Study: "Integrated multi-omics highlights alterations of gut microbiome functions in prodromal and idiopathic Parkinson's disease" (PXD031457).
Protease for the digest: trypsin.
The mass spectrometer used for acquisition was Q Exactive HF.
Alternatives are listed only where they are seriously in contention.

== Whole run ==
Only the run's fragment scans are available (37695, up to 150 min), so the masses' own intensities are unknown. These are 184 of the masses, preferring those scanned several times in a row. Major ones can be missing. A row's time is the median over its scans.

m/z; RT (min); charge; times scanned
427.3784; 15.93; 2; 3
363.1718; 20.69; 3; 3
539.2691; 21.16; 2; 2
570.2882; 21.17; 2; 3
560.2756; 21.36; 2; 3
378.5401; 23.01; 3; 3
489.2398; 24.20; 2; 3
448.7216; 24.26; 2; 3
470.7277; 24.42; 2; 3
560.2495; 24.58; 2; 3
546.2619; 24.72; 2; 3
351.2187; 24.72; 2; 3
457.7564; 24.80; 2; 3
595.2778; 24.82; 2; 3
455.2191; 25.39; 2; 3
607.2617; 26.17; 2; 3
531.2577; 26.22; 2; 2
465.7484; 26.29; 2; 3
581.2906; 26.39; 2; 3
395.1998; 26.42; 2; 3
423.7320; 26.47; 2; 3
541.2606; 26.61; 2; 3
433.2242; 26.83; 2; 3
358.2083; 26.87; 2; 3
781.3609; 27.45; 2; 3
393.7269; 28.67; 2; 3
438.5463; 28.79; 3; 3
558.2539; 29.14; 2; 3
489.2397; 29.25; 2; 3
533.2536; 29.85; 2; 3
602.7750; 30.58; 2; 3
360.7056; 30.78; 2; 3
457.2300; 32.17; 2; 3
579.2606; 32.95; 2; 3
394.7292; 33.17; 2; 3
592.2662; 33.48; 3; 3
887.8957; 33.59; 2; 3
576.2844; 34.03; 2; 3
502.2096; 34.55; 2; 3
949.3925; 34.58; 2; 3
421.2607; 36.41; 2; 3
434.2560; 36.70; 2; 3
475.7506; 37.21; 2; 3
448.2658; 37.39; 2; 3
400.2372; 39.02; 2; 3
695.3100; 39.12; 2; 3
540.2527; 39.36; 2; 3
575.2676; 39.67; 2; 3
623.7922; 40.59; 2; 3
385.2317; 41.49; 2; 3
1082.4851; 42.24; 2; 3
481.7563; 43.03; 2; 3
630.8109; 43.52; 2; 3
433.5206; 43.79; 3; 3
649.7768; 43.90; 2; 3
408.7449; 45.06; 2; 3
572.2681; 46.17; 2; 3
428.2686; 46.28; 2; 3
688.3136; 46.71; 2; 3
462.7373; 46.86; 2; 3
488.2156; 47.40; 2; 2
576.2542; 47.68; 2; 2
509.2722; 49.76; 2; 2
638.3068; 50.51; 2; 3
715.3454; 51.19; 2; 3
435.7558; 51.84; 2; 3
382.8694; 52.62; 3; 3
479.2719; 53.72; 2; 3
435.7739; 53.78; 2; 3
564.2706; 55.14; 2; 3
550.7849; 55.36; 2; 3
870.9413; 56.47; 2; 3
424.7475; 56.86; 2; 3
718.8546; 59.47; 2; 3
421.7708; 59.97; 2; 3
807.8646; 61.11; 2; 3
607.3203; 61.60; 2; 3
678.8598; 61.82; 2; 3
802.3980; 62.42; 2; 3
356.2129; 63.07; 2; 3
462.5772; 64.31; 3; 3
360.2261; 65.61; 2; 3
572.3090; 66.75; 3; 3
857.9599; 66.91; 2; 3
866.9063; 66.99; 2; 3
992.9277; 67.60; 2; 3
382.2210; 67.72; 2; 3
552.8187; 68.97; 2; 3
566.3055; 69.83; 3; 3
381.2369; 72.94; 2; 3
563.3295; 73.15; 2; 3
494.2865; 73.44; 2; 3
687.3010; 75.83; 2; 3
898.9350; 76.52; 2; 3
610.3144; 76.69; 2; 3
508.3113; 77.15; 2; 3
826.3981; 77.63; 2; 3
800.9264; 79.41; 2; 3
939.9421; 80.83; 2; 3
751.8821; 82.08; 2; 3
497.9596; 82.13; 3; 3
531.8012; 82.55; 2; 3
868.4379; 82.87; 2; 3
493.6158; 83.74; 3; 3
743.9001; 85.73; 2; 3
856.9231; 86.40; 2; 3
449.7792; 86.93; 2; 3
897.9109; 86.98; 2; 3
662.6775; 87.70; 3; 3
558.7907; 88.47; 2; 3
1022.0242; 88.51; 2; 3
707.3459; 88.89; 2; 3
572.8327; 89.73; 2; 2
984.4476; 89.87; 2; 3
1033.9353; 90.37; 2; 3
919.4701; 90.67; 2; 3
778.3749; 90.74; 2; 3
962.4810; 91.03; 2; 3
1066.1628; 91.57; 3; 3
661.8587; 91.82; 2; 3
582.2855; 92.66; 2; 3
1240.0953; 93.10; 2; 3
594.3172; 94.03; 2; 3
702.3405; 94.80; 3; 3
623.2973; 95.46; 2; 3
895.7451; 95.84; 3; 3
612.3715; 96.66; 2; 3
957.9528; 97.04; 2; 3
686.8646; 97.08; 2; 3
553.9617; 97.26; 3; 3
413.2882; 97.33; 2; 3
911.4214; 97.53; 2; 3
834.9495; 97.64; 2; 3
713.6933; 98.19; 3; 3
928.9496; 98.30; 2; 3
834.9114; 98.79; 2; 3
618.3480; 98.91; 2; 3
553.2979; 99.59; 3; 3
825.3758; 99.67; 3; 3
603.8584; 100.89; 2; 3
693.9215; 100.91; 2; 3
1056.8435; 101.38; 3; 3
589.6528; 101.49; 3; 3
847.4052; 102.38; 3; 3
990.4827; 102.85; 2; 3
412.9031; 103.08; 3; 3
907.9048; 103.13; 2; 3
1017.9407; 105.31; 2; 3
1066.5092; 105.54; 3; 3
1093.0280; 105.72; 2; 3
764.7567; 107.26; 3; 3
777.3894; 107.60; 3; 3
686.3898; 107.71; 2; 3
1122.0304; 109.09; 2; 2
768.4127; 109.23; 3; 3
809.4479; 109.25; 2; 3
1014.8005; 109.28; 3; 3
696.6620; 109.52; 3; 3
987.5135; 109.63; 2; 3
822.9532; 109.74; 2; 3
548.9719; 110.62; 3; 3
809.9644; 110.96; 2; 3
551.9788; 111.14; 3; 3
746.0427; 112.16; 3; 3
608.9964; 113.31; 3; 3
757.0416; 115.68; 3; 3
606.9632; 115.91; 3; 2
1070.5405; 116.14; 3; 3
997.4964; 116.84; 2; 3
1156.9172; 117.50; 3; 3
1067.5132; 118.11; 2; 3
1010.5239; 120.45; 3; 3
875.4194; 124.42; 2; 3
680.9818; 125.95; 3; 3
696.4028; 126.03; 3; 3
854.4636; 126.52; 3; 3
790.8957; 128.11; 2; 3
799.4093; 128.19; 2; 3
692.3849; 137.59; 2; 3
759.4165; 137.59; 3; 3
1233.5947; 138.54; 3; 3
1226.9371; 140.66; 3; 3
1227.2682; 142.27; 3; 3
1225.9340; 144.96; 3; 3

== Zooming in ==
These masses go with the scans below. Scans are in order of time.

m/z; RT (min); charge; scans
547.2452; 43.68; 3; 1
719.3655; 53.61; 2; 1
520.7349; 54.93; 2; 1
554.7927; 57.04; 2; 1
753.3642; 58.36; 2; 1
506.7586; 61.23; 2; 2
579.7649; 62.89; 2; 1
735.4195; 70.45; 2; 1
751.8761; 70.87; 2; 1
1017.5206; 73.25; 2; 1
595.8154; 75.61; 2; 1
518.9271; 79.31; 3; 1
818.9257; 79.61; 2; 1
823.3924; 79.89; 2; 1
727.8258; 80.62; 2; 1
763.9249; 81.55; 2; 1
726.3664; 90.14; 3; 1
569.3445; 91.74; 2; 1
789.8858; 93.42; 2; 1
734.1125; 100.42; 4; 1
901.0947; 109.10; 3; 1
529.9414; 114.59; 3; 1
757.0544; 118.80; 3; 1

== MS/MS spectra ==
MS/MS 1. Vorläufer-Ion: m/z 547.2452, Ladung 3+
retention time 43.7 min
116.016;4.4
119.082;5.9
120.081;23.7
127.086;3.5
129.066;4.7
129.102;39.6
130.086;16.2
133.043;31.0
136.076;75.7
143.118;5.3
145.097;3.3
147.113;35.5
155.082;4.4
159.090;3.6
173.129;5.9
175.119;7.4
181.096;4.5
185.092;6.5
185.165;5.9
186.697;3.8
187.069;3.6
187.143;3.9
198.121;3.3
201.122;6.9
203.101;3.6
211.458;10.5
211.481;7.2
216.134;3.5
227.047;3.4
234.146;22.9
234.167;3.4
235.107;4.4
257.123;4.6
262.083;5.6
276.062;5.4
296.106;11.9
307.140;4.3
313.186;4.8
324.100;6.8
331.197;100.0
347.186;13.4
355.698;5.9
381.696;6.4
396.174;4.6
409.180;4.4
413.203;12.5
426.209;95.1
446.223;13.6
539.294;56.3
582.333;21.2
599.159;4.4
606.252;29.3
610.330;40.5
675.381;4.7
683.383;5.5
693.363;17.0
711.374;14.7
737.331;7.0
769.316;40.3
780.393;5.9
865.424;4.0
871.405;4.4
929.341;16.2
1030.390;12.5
Annotated peaks:
147.113  y1 +K
234.146  y2 +S
331.197  y3 +P
446.223  y4 +D
606.252  y5 +C(cam)
769.316  y6 +Y
929.341  y7 +C(cam)
1030.390  y8 +T
426.209  b4
539.294  b5 +I
610.330  b6 +A
711.374  b7 +T
871.405  b8 +C(cam)
129.102  y1-18
130.086  y1-17
216.134  y2-18
313.186  y3-18
409.180  b4-17
693.363  b7-18
347.186  b7-18(2+)
582.333  a6
683.383  a7
127.086  int(PG-28)
155.082  int(PG)
185.092  int(PS)
262.083  int(TC(cam))
276.062  int(C(cam)D)
296.106  int(C(cam)Y-28)
324.100  int(C(cam)Y)
599.159  int(C(cam)YC(cam)D)
133.043  imm. C(cam)
136.076  imm. Y
ID: RPGDIATC(cam)YC(cam)DPSK (confidence 0.99)

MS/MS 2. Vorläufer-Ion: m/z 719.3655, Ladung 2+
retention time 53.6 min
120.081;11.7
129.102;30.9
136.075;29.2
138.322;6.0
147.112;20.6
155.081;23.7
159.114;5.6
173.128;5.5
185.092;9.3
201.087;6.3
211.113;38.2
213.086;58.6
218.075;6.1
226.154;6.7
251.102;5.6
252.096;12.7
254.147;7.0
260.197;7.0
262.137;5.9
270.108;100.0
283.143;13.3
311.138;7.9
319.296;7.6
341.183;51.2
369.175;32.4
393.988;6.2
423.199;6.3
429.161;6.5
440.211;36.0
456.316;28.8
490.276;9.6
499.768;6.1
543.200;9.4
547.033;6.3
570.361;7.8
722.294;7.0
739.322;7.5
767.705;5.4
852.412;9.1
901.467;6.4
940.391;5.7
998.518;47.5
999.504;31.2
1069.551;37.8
Annotated peaks:
147.112  y1 +K
260.197  y2 +I
456.316  y4 +PV
570.361  y5 +N
901.467  y8 +SED
998.518  y9 +P
499.768  y9(2+)
1069.551  y10 +A
213.086  b2 +DP
270.108  b3 +G
369.175  b4 +V
440.211  b5 +A
129.102  y1-18
252.096  b3-18
185.092  a2
341.183  a4
155.081  int(PG)
254.147  int(PGV)
429.161  int(PSED)
543.200  int(PSEDN)
ID: DPGVAPSEDNPVIK (confidence 0.99)

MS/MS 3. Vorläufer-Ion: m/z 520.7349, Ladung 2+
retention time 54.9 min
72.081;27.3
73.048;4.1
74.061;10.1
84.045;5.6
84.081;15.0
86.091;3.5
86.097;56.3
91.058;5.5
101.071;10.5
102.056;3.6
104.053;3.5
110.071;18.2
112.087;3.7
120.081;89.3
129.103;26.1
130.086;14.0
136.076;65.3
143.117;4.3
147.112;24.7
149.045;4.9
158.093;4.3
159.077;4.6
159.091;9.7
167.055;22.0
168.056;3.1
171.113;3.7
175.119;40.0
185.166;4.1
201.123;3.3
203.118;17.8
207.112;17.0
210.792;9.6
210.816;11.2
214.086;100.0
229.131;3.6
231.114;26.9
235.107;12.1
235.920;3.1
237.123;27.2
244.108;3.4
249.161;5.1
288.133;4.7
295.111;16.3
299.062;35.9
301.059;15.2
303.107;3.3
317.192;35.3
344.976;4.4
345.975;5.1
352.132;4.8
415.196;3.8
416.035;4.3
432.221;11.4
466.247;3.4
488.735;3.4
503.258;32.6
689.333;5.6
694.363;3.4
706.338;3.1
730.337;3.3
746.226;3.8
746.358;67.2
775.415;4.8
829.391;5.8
Annotated peaks: nothing assigned
ID: no reliable match

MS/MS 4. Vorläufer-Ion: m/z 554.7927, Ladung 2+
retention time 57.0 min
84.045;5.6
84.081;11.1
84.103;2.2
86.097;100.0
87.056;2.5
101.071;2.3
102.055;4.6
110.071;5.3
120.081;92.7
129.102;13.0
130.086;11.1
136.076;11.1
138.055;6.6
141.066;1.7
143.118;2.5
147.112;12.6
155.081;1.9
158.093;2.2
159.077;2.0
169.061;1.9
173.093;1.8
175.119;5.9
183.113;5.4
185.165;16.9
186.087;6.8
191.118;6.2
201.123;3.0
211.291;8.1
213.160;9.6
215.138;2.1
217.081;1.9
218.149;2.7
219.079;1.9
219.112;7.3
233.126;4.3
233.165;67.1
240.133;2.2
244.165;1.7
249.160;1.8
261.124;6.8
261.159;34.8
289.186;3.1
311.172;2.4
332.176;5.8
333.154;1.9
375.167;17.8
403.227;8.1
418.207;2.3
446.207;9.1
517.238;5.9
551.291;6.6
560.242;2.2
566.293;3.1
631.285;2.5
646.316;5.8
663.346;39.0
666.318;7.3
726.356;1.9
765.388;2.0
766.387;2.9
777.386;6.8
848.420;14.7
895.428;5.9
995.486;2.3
Annotated peaks:
147.112  y1 +K
218.149  y2 +A
289.186  y3 +A
403.227  y4 +N
566.293  y5 +Y
663.346  y6 +P
332.176  y6(2+)
777.386  y7 +N
848.420  y8 +A
995.486  y9 +F
261.159  b2 +LF
129.102  y1-18
130.086  y1-17
201.123  y2-17
646.316  y6-17
233.165  a2
158.093  int(AN-28)
186.087  int(AN)
191.118  int(FA-28)
219.112  int(FA)
233.126  int(PY-28)
261.124  int(PY)
333.154  int(FAN)
375.167  int(NPY)
517.238  int(PYNAA)
84.081  imm. K-17
86.097  imm. L/I
87.056  imm. N
120.081  imm. F
136.076  imm. Y
ID: LFANPYNAAK (confidence 0.99)

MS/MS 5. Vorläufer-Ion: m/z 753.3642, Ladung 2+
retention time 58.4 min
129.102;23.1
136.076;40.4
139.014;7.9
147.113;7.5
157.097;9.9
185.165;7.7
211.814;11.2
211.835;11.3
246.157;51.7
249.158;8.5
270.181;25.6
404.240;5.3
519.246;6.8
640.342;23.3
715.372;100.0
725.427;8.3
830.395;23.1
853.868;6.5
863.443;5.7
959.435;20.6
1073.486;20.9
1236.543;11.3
Annotated peaks:
246.157  y2 +AR
519.246  y5 +TGD
715.372  y7 +PV
830.395  y8 +D
959.435  y9 +E
1073.486  y10 +N
1236.543  y11 +Y
157.097  b2 +GV
270.181  b3 +L
129.102  a2
136.076  imm. Y
ID: GVLYNEDPVTGDAR (confidence 0.99)

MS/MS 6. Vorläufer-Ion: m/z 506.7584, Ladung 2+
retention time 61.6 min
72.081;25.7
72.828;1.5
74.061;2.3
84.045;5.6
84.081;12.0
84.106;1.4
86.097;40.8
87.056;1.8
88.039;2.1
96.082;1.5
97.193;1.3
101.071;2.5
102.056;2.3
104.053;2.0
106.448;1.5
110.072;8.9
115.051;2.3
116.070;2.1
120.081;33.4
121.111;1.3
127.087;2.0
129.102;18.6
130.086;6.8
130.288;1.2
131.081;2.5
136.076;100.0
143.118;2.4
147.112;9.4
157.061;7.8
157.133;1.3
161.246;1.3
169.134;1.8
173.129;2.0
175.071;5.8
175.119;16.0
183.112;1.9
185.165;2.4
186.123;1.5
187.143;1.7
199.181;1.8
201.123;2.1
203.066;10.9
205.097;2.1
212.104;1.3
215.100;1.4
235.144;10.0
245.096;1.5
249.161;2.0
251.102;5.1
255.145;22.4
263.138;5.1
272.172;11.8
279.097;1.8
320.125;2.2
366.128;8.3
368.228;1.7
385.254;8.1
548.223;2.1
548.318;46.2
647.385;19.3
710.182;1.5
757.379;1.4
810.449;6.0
Annotated peaks:
175.119  y1 +R
272.172  y2 +P
385.254  y3 +L
548.318  y4 +Y
647.385  y5 +V
810.449  y6 +Y
203.066  b2 +SD
366.128  b3 +Y
255.145  y2-17
368.228  y3-17
175.071  a2
235.144  int(YV-28)
251.102  int(DY-28)
263.138  int(YV)
279.097  int(DY)
72.081  imm. V
86.097  imm. L/I
88.039  imm. D
136.076  imm. Y
ID: SDYVYLPR (confidence 0.99)

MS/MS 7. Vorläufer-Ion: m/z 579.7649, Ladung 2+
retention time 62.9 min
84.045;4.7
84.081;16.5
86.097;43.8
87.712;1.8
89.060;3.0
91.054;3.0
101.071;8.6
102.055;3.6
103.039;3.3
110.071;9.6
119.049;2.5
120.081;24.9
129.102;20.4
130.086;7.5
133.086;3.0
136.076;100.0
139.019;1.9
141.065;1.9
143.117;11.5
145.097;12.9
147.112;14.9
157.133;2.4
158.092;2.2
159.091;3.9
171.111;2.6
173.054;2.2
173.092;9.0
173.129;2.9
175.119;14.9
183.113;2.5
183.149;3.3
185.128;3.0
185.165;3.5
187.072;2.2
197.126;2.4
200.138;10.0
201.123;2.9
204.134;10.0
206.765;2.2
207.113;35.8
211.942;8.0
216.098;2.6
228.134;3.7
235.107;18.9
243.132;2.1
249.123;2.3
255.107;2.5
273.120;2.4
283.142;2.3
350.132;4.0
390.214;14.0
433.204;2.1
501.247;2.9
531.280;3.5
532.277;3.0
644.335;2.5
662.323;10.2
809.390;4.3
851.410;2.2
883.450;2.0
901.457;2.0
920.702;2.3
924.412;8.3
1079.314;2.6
Annotated peaks:
147.112  y1 +K
204.134  y2 +G
390.214  y3 +W
662.323  y6 +GSQ
809.390  y7 +F
924.412  y8 +D
235.107  b2 +YA
350.132  b3 +D
129.102  y1-18
130.086  y1-17
501.247  y4-17
207.113  a2
187.072  int(AD)
216.098  int(SQ)
255.107  int(GSQ-18)
273.120  int(GSQ)
84.045  imm. Q-17
84.081  imm. K-17
101.071  imm. Q
120.081  imm. F
136.076  imm. Y
159.091  imm. W
ID: YADFGSQWGK (confidence 0.90)

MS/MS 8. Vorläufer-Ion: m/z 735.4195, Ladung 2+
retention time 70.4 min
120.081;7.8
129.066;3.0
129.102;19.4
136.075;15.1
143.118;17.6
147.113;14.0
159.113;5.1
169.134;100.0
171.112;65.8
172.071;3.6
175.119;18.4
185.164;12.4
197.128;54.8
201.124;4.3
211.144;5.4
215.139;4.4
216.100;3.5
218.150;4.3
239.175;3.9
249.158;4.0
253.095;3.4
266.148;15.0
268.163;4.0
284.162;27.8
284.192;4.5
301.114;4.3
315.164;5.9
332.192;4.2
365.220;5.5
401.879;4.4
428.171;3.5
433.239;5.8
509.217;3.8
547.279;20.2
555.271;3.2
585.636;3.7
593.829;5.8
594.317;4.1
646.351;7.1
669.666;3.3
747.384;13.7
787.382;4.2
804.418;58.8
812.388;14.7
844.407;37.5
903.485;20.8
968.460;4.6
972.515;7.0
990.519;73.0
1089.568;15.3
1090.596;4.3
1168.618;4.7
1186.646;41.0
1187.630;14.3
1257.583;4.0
Annotated peaks:
147.113  y1 +K
218.150  y2 +A
332.192  y3 +N
433.239  y4 +T
547.279  y5 +N
646.351  y6 +V
804.418  y8 +GT
903.485  y9 +V
990.519  y10 +S
1186.646  y12 +PV
593.829  y12(2+)
171.112  b2 +VA
284.192  b3 +I
129.102  y1-18
201.124  y2-17
315.164  y3-17
787.382  y8-17
972.515  y10-18
1168.618  y12-18
143.118  a2
169.134  int(PV-28)
197.128  int(PV)
211.144  int(IP)
266.148  int(PVS-18)
284.162  int(PVS)
ID: VAIPVSVGTVNTNAK (confidence 0.99)

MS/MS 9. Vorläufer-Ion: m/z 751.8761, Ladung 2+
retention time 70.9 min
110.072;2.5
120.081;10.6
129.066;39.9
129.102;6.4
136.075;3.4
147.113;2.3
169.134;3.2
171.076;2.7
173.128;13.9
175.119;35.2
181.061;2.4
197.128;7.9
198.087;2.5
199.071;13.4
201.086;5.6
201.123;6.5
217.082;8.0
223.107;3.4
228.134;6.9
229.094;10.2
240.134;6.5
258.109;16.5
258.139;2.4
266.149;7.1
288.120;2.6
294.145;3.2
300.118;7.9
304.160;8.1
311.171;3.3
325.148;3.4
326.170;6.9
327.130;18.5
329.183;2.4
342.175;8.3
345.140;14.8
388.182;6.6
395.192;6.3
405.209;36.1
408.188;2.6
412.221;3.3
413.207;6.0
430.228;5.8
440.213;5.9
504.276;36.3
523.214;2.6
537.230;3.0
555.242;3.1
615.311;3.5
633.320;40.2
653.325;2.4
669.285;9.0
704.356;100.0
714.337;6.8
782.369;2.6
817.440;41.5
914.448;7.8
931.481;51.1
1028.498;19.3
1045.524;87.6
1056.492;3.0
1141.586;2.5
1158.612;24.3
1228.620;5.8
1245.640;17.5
Annotated peaks:
175.119  y1 +R
304.160  y2 +E
405.209  y3 +T
504.276  y4 +V
633.320  y5 +E
704.356  y6 +A
817.440  y7 +L
931.481  y8 +N
1045.524  y9 +N
1158.612  y10 +L
1245.640  y11 +S
129.066  b2 +GA
258.109  b3 +E
345.140  b4 +S
388.182  y3-17
615.311  y5-18
914.448  y8-17
1028.498  y9-17
1141.586  y10-17
1228.620  y11-17
327.130  b4-18
440.213  b5-18
555.242  b6-17
669.285  b7-17
782.369  b8-17
173.128  int(SL-28)
199.071  int(ES-18)
201.086  int(AE)
201.123  int(SL)
217.082  int(ES)
228.134  int(LN)
229.094  int(NN)
288.120  int(AES)
342.175  int(LNN)
ID: GAESLNNLAEVTER (confidence 0.99)

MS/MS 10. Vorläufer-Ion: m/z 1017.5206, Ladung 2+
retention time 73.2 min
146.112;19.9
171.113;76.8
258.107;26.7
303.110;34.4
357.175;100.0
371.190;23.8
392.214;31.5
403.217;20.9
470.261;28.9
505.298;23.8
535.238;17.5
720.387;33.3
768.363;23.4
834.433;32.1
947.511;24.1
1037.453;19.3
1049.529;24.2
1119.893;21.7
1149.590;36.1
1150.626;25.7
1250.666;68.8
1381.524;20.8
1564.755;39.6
Annotated peaks:
392.214  y4
505.298  y5 +L
720.387  y8 +GGT
834.433  y9 +N
947.511  y10 +L
1250.666  y13 +TTT
171.113  b2 +VA
357.175  b4 +AD
470.261  b5 +I
258.107  int(AAD)
371.190  int(AADI)
ID: VAADIENATTTLNGGTLGSTK (confidence 0.99)

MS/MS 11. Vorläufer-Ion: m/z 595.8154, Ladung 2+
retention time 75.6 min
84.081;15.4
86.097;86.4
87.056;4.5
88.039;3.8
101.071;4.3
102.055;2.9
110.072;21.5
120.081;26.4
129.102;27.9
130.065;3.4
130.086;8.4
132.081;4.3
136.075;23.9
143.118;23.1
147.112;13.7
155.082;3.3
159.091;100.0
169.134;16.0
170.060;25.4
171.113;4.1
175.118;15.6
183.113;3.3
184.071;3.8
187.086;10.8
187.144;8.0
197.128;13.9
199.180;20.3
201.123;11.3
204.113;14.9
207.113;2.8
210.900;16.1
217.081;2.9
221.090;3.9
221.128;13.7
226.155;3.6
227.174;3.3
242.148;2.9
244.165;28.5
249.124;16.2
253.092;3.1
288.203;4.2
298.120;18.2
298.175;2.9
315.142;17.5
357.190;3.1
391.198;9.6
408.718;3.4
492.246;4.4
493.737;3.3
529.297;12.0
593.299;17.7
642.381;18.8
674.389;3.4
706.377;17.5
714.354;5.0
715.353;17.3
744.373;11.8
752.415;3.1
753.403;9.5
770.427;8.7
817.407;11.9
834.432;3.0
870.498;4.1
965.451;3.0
Annotated peaks:
147.112  y1 +K
244.165  y2 +P
391.198  y3 +M(ox)
492.246  y4 +T
593.299  y5 +T
706.377  y6 +I
834.432  y7 +Q
171.113  b2 +GL
357.190  b3 +W
129.102  y1-18
130.086  y1-17
226.155  y2-18
529.297  y5-64
642.381  y6-64
817.407  y7-17
408.718  y7-18(2+)
143.118  a2
242.148  int(QI)
315.142  int(WQ)
84.081  imm. K-17
86.097  imm. L/I
101.071  imm. Q
159.091  imm. W
ID: GLWQITTM(ox)PK (confidence 0.99)

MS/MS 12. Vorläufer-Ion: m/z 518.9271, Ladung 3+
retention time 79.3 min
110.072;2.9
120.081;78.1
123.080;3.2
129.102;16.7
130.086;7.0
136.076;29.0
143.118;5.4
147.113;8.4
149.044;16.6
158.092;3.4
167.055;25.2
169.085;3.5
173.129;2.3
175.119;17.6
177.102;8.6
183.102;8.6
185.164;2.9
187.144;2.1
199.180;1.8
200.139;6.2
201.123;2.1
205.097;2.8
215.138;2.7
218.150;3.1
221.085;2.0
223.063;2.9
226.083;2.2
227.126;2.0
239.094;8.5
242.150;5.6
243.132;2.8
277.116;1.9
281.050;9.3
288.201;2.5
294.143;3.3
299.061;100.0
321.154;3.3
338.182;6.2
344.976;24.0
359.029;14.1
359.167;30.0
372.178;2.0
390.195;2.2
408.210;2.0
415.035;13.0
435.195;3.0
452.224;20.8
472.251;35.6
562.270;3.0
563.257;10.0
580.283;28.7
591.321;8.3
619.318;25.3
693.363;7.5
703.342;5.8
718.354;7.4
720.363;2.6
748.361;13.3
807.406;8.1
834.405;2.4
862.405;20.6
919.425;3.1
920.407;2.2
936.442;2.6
Annotated peaks:
175.119  y1 +R
338.182  y2 +Y
452.224  y3 +N
580.283  y4 +Q
693.363  y5 +L
807.406  y6 +N
936.442  y7 +E
359.167  b3 +RSD
472.251  b4 +L
619.318  b5 +F
748.361  b6 +E
862.405  b7 +N
158.092  y1-17
321.154  y2-17
435.195  y3-17
562.270  y4-18
563.257  y4-17
919.425  y7-17
591.321  a5
720.363  a6
834.405  a7
242.150  int(LQ)
277.116  int(FE)
120.081  imm. F
136.076  imm. Y
ID: RSDLFENLQNYR (confidence 0.99)

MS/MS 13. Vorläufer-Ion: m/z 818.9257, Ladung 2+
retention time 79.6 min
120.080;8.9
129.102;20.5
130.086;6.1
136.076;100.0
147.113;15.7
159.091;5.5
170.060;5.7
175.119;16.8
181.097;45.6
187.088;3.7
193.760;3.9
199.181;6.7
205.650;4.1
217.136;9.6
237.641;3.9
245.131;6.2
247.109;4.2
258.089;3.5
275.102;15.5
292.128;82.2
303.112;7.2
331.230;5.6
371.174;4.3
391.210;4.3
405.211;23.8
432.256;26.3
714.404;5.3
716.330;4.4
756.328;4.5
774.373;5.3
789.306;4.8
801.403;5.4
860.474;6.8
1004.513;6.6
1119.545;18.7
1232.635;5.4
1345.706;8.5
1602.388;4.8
Annotated peaks:
147.113  y1 +K
331.230  y3 +LA
1004.513  y9
1119.545  y10 +D
1232.635  y11 +I
1345.706  y12 +L
292.128  b2 +YQ
405.211  b3 +L
129.102  y1-18
130.086  y1-17
275.102  b2-17
136.076  imm. Y
ID: YQLIDSQTEEVLAK (confidence 0.90)

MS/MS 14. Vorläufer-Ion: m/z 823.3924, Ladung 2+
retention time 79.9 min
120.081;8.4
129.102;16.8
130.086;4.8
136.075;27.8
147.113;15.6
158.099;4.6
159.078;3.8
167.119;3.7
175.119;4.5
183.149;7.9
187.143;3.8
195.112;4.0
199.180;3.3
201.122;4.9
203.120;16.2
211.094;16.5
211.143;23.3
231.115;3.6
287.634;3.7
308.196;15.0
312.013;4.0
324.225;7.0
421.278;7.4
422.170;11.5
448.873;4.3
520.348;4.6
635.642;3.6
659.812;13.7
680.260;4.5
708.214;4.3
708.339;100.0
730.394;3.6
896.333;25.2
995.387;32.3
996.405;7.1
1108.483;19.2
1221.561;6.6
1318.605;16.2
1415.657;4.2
Annotated peaks:
147.113  y1 +K
422.170  y3 +C(cam)D
680.260  y5 +EE
896.333  y7 +SE
995.387  y8 +V
1108.483  y9 +I
1221.561  y10 +L
1318.605  y11 +P
659.812  y11(2+)
1415.657  y12 +P
708.339  y12(2+)
231.115  b2 +MV
129.102  y1-18
130.086  y1-17
203.120  a2
167.119  int(PP-28)
183.149  int(PL-28)
195.112  int(PP)
211.143  int(PL)
308.196  int(PPL)
324.225  int(PLI)
421.278  int(PPLI)
520.348  int(PPLIV)
ID: MVPPLIVSEEEC(cam)DK (confidence 0.99)

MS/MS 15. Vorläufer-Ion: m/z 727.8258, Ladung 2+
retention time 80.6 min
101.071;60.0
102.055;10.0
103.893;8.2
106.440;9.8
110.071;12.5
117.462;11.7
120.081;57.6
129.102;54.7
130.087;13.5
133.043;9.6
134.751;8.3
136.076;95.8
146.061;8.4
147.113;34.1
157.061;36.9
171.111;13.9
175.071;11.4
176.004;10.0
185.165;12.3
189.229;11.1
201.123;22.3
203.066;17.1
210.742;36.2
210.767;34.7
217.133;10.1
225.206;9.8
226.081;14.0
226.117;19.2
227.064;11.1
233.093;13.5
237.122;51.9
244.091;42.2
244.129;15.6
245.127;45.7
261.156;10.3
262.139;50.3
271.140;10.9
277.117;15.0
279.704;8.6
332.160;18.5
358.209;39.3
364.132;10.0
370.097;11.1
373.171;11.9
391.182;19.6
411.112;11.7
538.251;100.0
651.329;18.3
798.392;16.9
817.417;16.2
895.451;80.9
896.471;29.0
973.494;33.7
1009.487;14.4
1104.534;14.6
Annotated peaks:
147.113  y1 +K
262.139  y2 +S(fo)
391.182  y3 +E
538.251  y4 +F
651.329  y5 +I
798.392  y6 +F
895.451  y7 +P
1009.487  y8 +N
203.066  b2 +SD
129.102  y1-18
130.087  y1-17
244.129  y2-18
373.171  y3-18
175.071  a2
358.209  int(PFI)
101.071  imm. Q
102.055  imm. E
120.081  imm. F
ID: SDQDNPFIFES(fo)K (confidence 0.90)

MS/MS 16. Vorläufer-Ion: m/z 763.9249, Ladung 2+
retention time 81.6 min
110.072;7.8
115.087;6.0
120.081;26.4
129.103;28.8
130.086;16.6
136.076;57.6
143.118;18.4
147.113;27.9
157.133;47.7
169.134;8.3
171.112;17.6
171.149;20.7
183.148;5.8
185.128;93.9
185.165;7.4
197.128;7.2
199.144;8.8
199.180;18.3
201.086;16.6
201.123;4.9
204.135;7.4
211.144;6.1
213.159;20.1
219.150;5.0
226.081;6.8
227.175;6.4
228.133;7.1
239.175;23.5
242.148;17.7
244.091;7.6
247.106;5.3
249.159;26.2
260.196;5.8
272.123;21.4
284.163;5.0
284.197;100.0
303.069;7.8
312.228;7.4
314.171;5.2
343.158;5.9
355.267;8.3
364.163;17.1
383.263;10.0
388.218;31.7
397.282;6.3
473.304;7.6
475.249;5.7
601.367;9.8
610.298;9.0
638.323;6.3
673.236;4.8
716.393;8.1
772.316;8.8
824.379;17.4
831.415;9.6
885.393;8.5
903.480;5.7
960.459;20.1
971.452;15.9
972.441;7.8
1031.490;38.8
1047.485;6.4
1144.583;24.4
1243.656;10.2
Annotated peaks:
147.113  y1 +K
260.196  y2 +I
473.304  y4 +NV
601.367  y5 +Q
716.393  y6 +D
831.415  y7 +D
960.459  y8 +E
1031.490  y9 +A
1144.583  y10 +L
1243.656  y11 +V
185.128  b2 +AL
284.197  b3 +V
383.263  b4 +V
129.103  y1-18
130.086  y1-17
157.133  a2
355.267  a4
171.149  int(VV-28)
185.165  int(LV-28)
199.144  int(VV)
201.086  int(AE)
213.159  int(LV)
244.091  int(DQ)
312.228  int(LVV)
314.171  int(LAE)
ID: ALVVLAEDDQNVIK (confidence 0.99)

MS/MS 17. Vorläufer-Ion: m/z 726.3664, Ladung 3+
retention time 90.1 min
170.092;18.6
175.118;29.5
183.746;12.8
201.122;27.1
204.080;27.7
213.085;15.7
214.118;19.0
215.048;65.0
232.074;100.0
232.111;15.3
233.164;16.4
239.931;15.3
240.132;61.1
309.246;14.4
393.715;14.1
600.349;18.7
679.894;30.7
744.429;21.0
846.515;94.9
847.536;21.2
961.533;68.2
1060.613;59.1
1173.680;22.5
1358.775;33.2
Annotated peaks:
846.515  y7
961.533  y8 +D
1060.613  y9 +V
1173.680  y10 +I
1358.775  y13 +GGA
679.894  y13(2+)
232.074  b2 +AC(cam)
201.122  y2-17
204.080  a2
214.118  int(VN)
ID: AC(cam)VNMDQGGAIVDLRPYVAK (confidence 0.90)

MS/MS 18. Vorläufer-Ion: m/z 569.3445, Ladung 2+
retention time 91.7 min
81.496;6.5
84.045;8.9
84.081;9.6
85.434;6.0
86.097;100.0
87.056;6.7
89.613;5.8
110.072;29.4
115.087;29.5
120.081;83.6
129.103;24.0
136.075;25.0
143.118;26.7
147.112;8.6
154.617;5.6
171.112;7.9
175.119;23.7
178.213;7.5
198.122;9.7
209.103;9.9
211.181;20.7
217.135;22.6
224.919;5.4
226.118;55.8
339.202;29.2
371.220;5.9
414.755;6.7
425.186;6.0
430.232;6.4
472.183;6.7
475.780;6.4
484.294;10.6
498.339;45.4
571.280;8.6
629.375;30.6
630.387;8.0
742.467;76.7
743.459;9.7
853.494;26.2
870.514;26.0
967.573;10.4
Annotated peaks:
175.119  y1 +R
498.339  y4 +PII
629.375  y5 +M
742.467  y6 +L
870.514  y7 +Q
967.573  y8 +P
484.294  y8(2+)
171.112  b2 +AV
853.494  y7-17
475.780  y8-17(2+)
143.118  a2
198.122  int(PQ-28)
226.118  int(PQ)
339.202  int(PQL)
84.045  imm. Q-17
86.097  imm. L/I
ID: AVPQLMPIIR (confidence 0.99)

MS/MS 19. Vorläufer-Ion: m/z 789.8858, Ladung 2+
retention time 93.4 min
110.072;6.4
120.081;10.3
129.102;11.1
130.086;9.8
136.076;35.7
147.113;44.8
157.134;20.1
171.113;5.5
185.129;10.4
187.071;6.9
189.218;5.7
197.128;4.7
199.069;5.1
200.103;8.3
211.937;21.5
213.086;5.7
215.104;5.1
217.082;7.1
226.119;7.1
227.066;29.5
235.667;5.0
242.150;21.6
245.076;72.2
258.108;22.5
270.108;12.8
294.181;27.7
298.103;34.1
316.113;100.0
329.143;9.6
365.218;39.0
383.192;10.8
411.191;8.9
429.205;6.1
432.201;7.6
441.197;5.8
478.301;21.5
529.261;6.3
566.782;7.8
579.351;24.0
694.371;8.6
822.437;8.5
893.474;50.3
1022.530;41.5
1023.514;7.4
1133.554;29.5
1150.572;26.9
Annotated peaks:
147.113  y1 +K
294.181  y2 +F
365.218  y3 +A
478.301  y4 +L
579.351  y5 +T
694.371  y6 +D
822.437  y7 +Q
893.474  y8 +A
1150.572  y10 +QE
245.076  b2 +ED
316.113  b3 +A
129.102  y1-18
130.086  y1-17
1133.554  y10-17
566.782  y10-18(2+)
227.066  b2-18
298.103  b3-18
411.191  b4-18
217.082  a2
157.134  int(AL-28)
185.129  int(AL)
187.071  int(DA)
200.103  int(AQ)
242.150  int(LQ)
258.108  int(QE)
329.143  int(QEA)
120.081  imm. F
ID: EDALQEAQDTLAFK (confidence 0.99)

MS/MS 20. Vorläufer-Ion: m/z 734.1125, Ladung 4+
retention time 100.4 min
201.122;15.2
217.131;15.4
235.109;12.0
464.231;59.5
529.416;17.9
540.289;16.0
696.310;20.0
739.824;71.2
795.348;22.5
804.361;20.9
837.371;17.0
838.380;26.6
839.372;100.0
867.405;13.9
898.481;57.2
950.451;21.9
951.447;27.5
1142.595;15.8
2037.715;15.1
Annotated peaks:
540.289  y5
464.231  y8(2+) +AC(cam)R
696.310  y12(2+)
739.824  y13(2+) +S
839.372  y15(2+) +AQ
898.481  b8
1142.595  b10 +PF
795.348  y14-17(2+)
235.109  int(AY)
ID: AIVKEEDIPFLAQSAYDDAC(cam)RPGNPR isolated at M+1 (confidence 0.90)

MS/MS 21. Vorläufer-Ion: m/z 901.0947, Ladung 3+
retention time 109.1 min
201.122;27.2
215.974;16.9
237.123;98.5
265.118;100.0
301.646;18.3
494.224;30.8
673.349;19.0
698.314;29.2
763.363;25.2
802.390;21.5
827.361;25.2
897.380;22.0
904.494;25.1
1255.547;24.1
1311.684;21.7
Annotated peaks:
494.224  y4
698.314  y6 +GF
827.361  y7 +E
1255.547  y11
265.118  b2 +TY
763.363  y7-64
237.123  a2
ID: TYVAEVAAQAVNTQAEDIEGFM(ox)AEK (confidence 0.60)

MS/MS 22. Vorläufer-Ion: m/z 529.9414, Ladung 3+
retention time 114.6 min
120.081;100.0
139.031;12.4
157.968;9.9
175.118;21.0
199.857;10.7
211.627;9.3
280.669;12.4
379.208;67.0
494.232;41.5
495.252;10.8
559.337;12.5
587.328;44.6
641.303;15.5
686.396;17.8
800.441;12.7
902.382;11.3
Annotated peaks:
175.118  y1 +R
379.208  y3 +GF
494.232  y4 +D
641.303  y5 +F
587.328  b5
686.396  b6 +V
800.441  b7 +N
211.627  b4-18(2+)
559.337  a5
120.081  imm. F
ID: SRVPFVNFFDGFR (confidence 0.99)

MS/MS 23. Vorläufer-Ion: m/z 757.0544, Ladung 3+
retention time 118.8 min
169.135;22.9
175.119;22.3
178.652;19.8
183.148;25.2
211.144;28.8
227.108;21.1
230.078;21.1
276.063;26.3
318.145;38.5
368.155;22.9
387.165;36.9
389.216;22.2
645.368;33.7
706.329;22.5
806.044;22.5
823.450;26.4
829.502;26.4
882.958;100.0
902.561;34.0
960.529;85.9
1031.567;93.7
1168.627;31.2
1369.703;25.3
Annotated peaks:
175.119  y1 +R
645.368  y6
960.529  y9 +MAL
1031.567  y10 +A
1168.627  y11 +H
882.958  y17(2+)
169.135  a2
318.145  int(PGY)
ID: VPGYSPEAVAEHAMALALTANR isolated at M+1 (confidence 0.90)

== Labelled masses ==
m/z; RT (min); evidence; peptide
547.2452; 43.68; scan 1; RPGDIATC(cam)YC(cam)DPSK
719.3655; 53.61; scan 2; DPGVAPSEDNPVIK
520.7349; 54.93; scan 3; no label
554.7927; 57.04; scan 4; LFANPYNAAK
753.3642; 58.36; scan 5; GVLYNEDPVTGDAR
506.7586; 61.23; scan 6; SDYVYLPR
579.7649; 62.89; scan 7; YADFGSQWGK
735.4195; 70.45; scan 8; VAIPVSVGTVNTNAK
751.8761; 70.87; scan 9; GAESLNNLAEVTER
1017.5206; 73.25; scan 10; VAADIENATTTLNGGTLGSTK
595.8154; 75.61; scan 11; GLWQITTM(ox)PK
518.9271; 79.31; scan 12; RSDLFENLQNYR
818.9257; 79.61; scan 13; YQLIDSQTEEVLAK
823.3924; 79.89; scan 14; MVPPLIVSEEEC(cam)DK
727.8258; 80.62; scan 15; SDQDNPFIFES(fo)K
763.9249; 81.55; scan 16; ALVVLAEDDQNVIK
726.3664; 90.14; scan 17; AC(cam)VNMDQGGAIVDLRPYVAK
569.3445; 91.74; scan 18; AVPQLMPIIR
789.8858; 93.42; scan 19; EDALQEAQDTLAFK
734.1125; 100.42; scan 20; AIVKEEDIPFLAQSAYDDAC(cam)RPGNPR isolated at M+1
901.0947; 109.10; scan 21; TYVAEVAAQAVNTQAEDIEGFM(ox)AEK (uncertain)
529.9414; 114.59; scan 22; SRVPFVNFFDGFR
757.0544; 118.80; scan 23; VPGYSPEAVAEHAMALALTANR isolated at M+1